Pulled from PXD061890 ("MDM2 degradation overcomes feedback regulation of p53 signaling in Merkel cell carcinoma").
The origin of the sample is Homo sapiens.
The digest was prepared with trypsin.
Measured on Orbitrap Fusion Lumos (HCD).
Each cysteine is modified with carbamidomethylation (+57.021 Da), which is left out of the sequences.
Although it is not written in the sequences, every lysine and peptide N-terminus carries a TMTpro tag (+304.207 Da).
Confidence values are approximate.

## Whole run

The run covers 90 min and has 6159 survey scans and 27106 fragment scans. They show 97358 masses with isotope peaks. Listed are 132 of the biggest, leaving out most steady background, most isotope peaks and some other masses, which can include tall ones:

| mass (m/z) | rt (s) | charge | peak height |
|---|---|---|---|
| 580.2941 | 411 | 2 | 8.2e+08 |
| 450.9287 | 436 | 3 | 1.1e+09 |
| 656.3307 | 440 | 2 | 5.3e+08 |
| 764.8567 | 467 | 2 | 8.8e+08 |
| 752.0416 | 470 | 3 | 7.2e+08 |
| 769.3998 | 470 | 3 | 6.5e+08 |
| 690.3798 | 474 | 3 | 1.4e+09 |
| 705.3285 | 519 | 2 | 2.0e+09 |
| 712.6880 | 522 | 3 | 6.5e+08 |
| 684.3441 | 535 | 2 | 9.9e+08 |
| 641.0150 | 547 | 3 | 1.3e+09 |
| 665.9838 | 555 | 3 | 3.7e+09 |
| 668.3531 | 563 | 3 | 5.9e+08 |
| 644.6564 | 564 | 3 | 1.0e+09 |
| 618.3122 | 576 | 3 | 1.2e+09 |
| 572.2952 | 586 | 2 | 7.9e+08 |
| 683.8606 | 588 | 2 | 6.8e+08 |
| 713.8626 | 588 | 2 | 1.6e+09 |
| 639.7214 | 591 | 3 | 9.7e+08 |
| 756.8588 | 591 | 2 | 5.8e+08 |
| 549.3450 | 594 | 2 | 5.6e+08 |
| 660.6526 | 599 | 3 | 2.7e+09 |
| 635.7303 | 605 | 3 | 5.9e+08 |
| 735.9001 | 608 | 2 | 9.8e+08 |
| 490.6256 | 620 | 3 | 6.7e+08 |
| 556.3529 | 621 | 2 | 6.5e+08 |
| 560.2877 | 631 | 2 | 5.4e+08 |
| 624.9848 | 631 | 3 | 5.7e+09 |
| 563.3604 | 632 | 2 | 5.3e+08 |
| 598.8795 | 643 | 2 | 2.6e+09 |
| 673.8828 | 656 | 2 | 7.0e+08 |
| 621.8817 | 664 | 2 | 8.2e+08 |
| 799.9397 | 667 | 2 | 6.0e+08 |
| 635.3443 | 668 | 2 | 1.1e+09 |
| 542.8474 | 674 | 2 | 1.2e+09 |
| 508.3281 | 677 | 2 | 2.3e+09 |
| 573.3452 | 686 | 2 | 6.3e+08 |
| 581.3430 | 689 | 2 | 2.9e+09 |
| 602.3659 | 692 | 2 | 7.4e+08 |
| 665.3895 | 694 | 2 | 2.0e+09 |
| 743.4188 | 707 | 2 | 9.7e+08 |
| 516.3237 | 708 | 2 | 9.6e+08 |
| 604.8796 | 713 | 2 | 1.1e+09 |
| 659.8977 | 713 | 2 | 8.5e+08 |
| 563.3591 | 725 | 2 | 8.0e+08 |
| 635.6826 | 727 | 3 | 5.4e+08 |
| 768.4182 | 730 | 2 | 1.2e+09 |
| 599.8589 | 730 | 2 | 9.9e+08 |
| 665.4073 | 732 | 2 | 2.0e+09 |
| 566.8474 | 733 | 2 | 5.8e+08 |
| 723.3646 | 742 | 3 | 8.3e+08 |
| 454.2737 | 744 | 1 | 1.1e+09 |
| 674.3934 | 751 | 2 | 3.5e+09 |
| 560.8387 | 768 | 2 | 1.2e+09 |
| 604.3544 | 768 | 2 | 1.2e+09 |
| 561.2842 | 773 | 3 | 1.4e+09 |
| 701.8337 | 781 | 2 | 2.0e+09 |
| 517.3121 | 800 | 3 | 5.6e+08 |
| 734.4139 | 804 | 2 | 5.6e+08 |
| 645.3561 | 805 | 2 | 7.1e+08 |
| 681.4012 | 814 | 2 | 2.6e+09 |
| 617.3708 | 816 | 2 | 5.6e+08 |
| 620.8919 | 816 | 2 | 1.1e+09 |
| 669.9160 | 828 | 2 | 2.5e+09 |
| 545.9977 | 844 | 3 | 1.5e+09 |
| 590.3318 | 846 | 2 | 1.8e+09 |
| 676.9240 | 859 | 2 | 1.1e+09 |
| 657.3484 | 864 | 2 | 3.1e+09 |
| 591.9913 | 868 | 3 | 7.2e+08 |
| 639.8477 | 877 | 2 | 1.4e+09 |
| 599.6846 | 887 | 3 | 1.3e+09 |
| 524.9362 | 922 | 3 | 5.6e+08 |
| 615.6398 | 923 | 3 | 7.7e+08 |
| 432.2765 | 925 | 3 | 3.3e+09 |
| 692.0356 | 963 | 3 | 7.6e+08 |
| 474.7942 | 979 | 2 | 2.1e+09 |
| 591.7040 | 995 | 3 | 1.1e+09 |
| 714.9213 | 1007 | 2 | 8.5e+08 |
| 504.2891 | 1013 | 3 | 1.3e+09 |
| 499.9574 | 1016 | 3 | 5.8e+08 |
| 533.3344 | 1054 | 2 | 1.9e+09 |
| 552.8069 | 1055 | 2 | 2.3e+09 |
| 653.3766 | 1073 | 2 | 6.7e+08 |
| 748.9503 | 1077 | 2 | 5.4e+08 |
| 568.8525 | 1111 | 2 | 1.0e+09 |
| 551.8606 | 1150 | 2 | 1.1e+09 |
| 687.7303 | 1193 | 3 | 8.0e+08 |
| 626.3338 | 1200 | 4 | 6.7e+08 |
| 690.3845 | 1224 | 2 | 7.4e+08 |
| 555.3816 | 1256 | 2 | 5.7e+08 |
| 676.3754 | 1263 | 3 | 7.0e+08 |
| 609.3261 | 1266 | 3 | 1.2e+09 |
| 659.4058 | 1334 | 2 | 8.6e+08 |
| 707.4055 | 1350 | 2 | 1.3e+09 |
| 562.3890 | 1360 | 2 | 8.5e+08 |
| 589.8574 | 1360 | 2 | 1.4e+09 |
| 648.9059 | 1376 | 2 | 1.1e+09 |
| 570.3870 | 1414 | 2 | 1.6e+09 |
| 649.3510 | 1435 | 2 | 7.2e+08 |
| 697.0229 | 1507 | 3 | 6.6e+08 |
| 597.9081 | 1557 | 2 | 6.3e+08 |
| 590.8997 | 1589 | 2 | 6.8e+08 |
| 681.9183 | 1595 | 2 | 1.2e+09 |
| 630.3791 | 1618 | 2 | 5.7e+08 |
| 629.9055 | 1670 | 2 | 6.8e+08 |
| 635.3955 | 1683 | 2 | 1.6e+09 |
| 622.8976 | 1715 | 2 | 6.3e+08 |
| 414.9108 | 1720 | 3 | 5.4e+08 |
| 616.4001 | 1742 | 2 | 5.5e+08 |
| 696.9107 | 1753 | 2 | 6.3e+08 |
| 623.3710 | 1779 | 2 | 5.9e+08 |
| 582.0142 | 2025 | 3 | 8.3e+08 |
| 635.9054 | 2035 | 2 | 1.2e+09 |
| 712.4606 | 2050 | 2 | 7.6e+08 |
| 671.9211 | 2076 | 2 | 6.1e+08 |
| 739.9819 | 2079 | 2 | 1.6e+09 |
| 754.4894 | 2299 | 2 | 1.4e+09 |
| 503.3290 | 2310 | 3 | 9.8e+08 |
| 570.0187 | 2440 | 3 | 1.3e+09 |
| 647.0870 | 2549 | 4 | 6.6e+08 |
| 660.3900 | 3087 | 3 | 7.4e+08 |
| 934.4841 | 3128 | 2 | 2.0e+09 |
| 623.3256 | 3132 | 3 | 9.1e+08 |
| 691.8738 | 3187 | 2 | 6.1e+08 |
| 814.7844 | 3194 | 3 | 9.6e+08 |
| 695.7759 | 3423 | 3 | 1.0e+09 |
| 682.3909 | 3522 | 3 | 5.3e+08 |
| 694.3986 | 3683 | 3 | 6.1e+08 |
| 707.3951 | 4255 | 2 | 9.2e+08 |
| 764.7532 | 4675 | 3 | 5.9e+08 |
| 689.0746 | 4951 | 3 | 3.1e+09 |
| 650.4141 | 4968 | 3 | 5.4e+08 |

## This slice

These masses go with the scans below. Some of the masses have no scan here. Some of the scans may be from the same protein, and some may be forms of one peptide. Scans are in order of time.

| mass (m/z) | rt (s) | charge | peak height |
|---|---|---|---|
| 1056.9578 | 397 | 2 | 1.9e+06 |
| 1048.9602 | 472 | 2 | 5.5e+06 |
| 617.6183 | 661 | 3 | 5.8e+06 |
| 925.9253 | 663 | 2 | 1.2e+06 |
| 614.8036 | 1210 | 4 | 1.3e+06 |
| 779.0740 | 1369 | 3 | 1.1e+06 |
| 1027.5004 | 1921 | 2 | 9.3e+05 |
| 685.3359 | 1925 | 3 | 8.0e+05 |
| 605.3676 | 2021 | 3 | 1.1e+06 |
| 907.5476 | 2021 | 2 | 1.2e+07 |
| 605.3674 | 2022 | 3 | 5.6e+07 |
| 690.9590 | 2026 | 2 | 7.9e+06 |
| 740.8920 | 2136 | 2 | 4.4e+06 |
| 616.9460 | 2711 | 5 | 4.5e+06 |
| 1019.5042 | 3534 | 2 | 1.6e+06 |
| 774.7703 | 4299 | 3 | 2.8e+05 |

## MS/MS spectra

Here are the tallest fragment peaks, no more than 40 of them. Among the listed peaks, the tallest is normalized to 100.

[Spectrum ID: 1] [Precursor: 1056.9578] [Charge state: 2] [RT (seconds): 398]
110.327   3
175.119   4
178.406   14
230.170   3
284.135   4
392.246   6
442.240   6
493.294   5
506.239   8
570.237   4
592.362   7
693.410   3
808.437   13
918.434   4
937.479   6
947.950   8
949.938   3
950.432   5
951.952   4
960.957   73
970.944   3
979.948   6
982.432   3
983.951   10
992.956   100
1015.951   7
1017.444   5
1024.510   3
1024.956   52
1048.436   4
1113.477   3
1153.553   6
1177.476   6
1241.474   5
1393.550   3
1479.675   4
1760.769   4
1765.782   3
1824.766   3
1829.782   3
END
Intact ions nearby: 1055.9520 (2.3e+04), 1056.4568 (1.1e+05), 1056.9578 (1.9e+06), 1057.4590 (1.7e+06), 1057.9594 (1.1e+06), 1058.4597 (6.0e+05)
Peak identities:
175.119 y1 +R
570.237 y4 +M[Dioxidation]MT
392.246 b1 +S
493.294 b2 +T
592.362 b3 +V
693.410 b4 +T
808.437 b5 +D
937.479 b6 +E
1024.510 b7 +S
1153.553 b8 +E
1241.474 y10-CH4SO
1479.675 b11-CH4SO
1024.956 p-CH4SO++
1048.436 p-NH3++
Proposed peptides:
#1 STVTDESEM[Oxidation]QDM[Dioxidation]MTR, 20%
#2 STVTDESEM[Oxidation]QDMM[Dioxidation]TR, 20%
#3 another sequence or form, 60%
Localization is not certain.
Protein: Myelin transcription factor 1 (MYT1, Q01538), if the peptide is right

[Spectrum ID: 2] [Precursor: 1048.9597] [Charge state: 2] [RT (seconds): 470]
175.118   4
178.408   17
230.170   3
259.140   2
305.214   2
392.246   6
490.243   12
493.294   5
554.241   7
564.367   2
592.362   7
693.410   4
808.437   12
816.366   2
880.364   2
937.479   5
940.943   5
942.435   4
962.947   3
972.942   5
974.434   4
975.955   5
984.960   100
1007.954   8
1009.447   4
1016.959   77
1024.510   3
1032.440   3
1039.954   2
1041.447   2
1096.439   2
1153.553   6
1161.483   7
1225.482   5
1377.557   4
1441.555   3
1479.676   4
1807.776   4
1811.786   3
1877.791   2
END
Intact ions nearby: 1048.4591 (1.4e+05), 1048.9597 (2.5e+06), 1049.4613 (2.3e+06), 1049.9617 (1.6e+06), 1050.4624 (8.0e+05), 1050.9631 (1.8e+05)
Peak identities:
175.118 y1 +R
554.241 y4 +MM[Oxidation]T
392.246 b1 +S
493.294 b2 +T
592.362 b3 +V
693.410 b4 +T
808.437 b5 +D
937.479 b6 +E
1024.510 b7 +S
1153.553 b8 +E
259.140 y2-NH3
490.243 y4-CH4SO
880.364 y7-CH4SO
1096.439 y9-CH4SO
1225.482 y10-CH4SO
1441.555 y12-CH4SO
1479.676 b11-CH4SO
564.367 a3
1016.959 p-CH4SO++
1039.954 p-H2O++
305.214 cleaved tag
Proposed peptides:
#1 STVTDESEM[Oxidation]QDMM[Oxidation]TR, 55%
#2 STVTDESEM[Oxidation]QDM[Oxidation]MTR, 45%
Localization is not certain.
Protein: Myelin transcription factor 1 (MYT1, Q01538)

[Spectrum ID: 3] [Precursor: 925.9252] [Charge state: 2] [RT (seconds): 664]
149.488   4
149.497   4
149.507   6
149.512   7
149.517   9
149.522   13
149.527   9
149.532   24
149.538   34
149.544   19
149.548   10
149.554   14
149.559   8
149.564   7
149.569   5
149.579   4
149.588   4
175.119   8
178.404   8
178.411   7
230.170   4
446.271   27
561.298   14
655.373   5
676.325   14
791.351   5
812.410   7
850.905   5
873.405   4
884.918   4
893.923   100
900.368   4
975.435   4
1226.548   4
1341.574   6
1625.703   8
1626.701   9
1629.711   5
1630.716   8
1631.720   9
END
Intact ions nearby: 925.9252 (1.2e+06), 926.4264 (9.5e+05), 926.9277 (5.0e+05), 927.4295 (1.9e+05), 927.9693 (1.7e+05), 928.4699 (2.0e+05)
Peak identities:
175.119 y1 +R
446.271 y4 +SAI
561.298 y5 +D
676.325 y6 +D
791.351 y7 +D
812.410 b5
975.435 y9-CH4SO
1226.548 b9-CH4SO
1341.574 b10-CH4SO
893.923 p-CH4SO++
Proposed peptides:
#1 GSSFEM[Oxidation]TDDDSAIR, 90%
Protein: ATP-dependent RNA helicase DHX30 (DHX30, Q7L2E3)

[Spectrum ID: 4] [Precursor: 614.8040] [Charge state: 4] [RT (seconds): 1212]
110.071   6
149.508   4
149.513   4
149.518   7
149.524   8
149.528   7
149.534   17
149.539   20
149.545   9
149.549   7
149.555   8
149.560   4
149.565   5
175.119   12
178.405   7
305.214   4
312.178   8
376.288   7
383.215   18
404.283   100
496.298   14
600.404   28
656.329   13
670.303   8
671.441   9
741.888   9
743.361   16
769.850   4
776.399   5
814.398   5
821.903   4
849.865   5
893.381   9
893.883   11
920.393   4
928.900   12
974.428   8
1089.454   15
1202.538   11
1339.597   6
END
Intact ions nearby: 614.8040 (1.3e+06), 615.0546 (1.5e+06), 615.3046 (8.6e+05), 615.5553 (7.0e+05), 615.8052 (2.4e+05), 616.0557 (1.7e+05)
Peak identities:
175.119 y1 +R
312.178 y2 +H
383.215 y3 +A
496.298 y4 +L
656.329 y5 +C
743.361 y6 +S
814.398 y7 +A
974.428 y8 +C
1089.454 y9 +D
1202.538 y10 +L
1339.597 y11 +H
670.303 y11++
769.850 y13++ +AQ
849.865 y14++ +C
893.381 y15++ +S
928.900 y16++ +A
404.283 b1 +V
600.404 b3 +PV
671.441 b4 +A
741.888 b11++
821.903 b12++ +C
920.393 y16-NH3++
376.288 a1
110.071 H immonium
305.214 cleaved tag
893.883 y15++ isotope
Proposed peptides:
#1 VPVASCAQHLDCASCLAHR, 99%
Protein: Plexin-B1 (PLXNB1, O43157)

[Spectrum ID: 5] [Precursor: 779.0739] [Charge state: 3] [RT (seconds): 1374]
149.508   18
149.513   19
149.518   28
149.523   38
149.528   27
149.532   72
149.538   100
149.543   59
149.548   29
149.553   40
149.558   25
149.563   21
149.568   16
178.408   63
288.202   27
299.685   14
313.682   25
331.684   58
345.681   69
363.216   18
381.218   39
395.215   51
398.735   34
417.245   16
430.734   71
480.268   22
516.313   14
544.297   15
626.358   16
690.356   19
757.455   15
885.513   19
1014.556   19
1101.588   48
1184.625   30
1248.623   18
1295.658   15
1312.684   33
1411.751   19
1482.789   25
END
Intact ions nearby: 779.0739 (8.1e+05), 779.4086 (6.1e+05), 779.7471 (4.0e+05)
Peak identities:
288.202 y2 +LR
417.245 y3 +E
516.313 y4 +V
757.455 y6 +QL
885.513 y7 +Q
1014.556 y8 +E
1101.588 y9 +S
1248.623 y10 +M[Oxidation]
690.356 b3 +M[Oxidation]TH
345.681 b3++
395.215 b4++ +V
430.734 b5++ +A
480.268 b6++ +V
544.297 b7++ +Q
1184.625 y10-CH4SO
1312.684 y11-CH4SO
1411.751 y12-CH4SO
1482.789 y13-CH4SO
626.358 b3-CH4SO
Proposed peptides:
#1 M[Oxidation]THVAVQM[Oxidation]SEQQLVELR, 99%
Protein: Spermatogenesis-associated serine-rich protein 2 (SPATS2, Q86XZ4)

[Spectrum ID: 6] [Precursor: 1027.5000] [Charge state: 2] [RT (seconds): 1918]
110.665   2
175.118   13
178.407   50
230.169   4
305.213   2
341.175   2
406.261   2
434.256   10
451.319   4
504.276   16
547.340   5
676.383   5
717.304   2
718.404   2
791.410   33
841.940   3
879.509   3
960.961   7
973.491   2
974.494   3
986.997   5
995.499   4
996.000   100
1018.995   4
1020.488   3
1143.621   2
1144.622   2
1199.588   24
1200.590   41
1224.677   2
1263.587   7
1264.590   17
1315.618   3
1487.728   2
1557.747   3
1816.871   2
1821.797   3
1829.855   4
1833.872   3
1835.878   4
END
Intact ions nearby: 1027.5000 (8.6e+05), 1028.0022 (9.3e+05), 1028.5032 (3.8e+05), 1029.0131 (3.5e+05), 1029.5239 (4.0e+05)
Peak identities:
175.118 y1 +R
504.276 y4 +TLD
1263.587 y11
434.256 b1 +E
547.340 b2 +L
676.383 b3 +E
791.410 b4 +D
973.491 y9-CH4SO
1199.588 y11-CH4SO
406.261 a1
995.499 p-CH4SO++
305.213 cleaved tag
Proposed peptides:
#1 ELEDPESAM[Oxidation]LDTLDR, 90%
Protein: Spermatogenesis-associated serine-rich protein 2 (SPATS2, Q86XZ4)

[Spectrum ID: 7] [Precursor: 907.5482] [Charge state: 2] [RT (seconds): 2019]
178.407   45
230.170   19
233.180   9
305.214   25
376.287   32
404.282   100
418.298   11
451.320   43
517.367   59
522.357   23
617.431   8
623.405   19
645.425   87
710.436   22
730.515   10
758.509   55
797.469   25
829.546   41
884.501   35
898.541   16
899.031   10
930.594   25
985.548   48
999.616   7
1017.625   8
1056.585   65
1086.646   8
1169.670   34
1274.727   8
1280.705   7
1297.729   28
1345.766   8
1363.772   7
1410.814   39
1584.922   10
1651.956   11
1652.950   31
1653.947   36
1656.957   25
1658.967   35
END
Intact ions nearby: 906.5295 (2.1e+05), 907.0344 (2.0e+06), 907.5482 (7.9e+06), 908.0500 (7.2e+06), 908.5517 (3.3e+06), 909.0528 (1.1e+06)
Peak identities:
451.320 y1 +K
522.357 y2 +A
623.405 y3 +T
710.436 y4 +S
797.469 y5 +S
884.501 y6 +S
985.548 y7 +T
1056.585 y8 +A
1169.670 y9 +I
1297.729 y10 +Q
1410.814 y11 +I
404.282 b1 +V
517.367 b2 +I
645.425 b3 +Q
758.509 b4 +I
829.546 b5 +A
930.594 b6 +T
1017.625 b7 +S
1363.772 b11
1280.705 y10-NH3
999.616 b7-H2O
1086.646 b8-H2O
1274.727 b10-H2O
1345.766 b11-H2O
376.287 a1
617.431 a3
730.515 a4
898.541 p-H2O++
899.031 p-NH3++
305.214 cleaved tag
Proposed peptides:
#1 VIQIATSSSTAK, 99%
Protein: ATP-dependent RNA helicase DHX30 (DHX30, Q7L2E3)

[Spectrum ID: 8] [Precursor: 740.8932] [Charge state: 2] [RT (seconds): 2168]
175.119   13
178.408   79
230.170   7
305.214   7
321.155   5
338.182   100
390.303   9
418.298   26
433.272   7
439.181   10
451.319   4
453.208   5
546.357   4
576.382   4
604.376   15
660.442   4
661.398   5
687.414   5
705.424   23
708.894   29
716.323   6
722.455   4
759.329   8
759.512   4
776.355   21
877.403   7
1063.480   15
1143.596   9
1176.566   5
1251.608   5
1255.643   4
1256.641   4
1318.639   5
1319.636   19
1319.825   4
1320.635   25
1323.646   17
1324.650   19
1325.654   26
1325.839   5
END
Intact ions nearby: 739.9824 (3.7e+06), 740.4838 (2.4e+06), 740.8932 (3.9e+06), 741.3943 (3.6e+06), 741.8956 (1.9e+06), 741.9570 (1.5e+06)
Peak identities:
175.119 y1 +R
338.182 y2 +Y
453.208 y3 +D
776.355 y6 +PPE
877.403 y7 +T
1063.480 y8 +W
418.298 b1 +L
604.376 b2 +W
705.424 b3 +T
1143.596 b7
321.155 y2-NH3
759.329 y6-NH3
687.414 b3-H2O
390.303 a1
576.382 a2
439.181 internal-PPED
305.214 cleaved tag
Proposed peptides:
#1 LWTPPEDYR, 99%
Protein: Large ribosomal subunit protein uL13m (MRPL13, Q9BYD1)

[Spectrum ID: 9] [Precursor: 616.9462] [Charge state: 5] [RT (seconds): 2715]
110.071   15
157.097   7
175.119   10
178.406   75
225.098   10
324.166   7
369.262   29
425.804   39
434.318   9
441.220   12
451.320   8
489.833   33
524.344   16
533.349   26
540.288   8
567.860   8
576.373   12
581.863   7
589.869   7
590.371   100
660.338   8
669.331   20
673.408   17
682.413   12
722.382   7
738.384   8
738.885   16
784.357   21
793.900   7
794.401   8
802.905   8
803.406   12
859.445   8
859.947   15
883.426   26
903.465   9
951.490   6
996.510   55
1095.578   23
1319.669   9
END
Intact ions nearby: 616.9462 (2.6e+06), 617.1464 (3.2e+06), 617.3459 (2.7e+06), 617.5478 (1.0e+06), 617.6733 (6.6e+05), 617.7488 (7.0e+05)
Peak identities:
175.119 y1 +R
441.220 y3 +HE
540.288 y4 +V
669.331 y5 +E
784.357 y6 +D
883.426 y7 +V
996.510 y8 +I
1095.578 y9 +V
1319.669 y11 +SH
660.338 y11++
738.384 y13++ +GV
802.905 y14++ +E
859.445 y15++ +L
951.490 y17++ +PS
369.262 b1++ +K
425.804 b2++ +L
489.833 b3++ +Q
533.349 b4++ +S
590.371 b5++ +N
682.413 b7++ +PS
793.900 y14-H2O++
524.344 b4-H2O++
581.863 b5-NH3++
673.408 b7-H2O++
157.097 internal-GV
225.098 internal-SH
324.166 internal-VSH
110.071 H immonium
794.401 y14-H2O++ isotope
803.406 y14++ isotope
859.947 y15++ isotope
Proposed peptides:
#1 KLQSNPSLEGVSHVIVDEVHER, 99%
Protein: ATP-dependent RNA helicase DHX30 (DHX30, Q7L2E3)

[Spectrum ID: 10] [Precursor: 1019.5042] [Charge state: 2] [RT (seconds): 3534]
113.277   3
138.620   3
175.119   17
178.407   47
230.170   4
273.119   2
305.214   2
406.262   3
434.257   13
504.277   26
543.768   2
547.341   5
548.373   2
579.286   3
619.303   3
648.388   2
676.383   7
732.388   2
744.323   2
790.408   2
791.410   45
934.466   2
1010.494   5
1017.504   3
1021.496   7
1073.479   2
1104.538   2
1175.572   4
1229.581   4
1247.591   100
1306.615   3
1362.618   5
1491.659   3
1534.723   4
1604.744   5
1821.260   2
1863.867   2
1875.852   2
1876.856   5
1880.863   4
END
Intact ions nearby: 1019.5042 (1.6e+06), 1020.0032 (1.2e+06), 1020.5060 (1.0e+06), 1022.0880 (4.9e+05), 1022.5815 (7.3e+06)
Relative to scan 6, this peptide measures about 15.99 Da lighter. The peaks in common include that scan's b1, b2, b3, b4, y1 and y4. Moved by the same mass: scan 6's y11 to 1247.591.
Peak identities:
175.119 y1 +R
504.277 y4 +TLD
619.303 y5 +D
732.388 y6 +L
934.466 y8 +AM
1021.496 y9 +S
1247.591 y11 +PE
1362.618 y12 +D
1491.659 y13 +E
1604.744 y14 +L
434.257 b1 +E
547.341 b2 +L
676.383 b3 +E
791.410 b4 +D
1017.504 b6 +PE
1104.538 b7 +S
1175.572 b8 +A
1306.615 b9 +M
1534.723 b11 +LD
1863.867 b14 +TLD
273.119 y2-NH3
1229.581 y11-H2O
406.262 a1
648.388 a3
1010.494 p-H2O++
305.214 cleaved tag
Proposed peptides:
#1 ELEDPESAMLDTLDR, 99%
Protein: Spermatogenesis-associated serine-rich protein 2 (SPATS2, Q86XZ4)

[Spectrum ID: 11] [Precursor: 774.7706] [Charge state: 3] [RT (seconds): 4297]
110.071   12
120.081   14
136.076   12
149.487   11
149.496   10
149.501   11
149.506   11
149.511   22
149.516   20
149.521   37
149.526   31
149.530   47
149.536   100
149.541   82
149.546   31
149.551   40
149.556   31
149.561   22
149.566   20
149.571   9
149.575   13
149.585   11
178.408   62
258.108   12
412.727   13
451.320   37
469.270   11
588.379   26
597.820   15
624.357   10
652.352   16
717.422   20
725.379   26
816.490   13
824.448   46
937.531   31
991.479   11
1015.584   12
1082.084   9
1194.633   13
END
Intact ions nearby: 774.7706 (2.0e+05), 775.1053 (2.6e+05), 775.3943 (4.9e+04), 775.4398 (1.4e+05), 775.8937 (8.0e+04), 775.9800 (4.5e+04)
Peak identities:
451.320 y1 +K
588.379 y2 +H
717.422 y3 +E
816.490 y4 +V
1015.584 y6 +AQ
725.379 b3 +YQE
824.448 b4 +V
937.531 b5 +I
1194.633 b7 +QE
110.071 H immonium
136.076 Y immonium
Proposed peptides:
#1 YQEVIQELAQVEHK, 99%
Protein: Zinc finger FYVE domain-containing protein 26 (ZFYVE26, Q68DK2)

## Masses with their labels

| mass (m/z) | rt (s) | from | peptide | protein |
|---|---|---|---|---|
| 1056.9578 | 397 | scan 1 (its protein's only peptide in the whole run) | STVTDESEM[Oxidation]QDM[Dioxidation]MTR (only a guess) | MYT1, if the peptide is right (rests on one peptide) |
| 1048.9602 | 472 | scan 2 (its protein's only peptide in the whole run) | STVTDESEM[Oxidation]QDMM[Oxidation]TR (site uncertain) | MYT1 (rests on one peptide) |
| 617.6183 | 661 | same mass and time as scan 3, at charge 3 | GSSFEM[Oxidation]TDDDSAIR | DHX30 |
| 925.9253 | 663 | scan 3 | GSSFEM[Oxidation]TDDDSAIR | DHX30 |
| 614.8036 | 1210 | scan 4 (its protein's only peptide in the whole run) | VPVASCAQHLDCASCLAHR | PLXNB1 (rests on one peptide) |
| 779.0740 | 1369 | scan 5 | M[Oxidation]THVAVQM[Oxidation]SEQQLVELR | SPATS2 |
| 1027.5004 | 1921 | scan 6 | ELEDPESAM[Oxidation]LDTLDR | SPATS2 |
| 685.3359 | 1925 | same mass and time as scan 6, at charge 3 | ELEDPESAM[Oxidation]LDTLDR | SPATS2 |
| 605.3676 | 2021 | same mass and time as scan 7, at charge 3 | VIQIATSSSTAK | DHX30 |
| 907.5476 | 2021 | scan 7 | VIQIATSSSTAK | DHX30 |
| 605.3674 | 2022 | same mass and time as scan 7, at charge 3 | VIQIATSSSTAK | DHX30 |
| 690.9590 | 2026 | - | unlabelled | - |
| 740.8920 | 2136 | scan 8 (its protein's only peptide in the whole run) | LWTPPEDYR | MRPL13 (rests on one peptide) |
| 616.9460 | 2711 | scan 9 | KLQSNPSLEGVSHVIVDEVHER | DHX30 |
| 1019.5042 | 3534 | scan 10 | ELEDPESAMLDTLDR | SPATS2 |
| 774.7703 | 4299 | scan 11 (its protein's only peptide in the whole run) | YQEVIQELAQVEHK | ZFYVE26 (rests on one peptide) |

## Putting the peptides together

- Scans 3, 7 and 9: 3 peptides of ATP-dependent RNA helicase DHX30 (DHX30, Q7L2E3). These scans cover residues 224-237, 252-263 and 543-564 of its 1194 residues.
- Scans 5, 6 and 10: 2 peptides of Spermatogenesis-associated serine-rich protein 2 (SPATS2, Q86XZ4). These scans cover residues 160-174 and 316-332 of its 545 residues.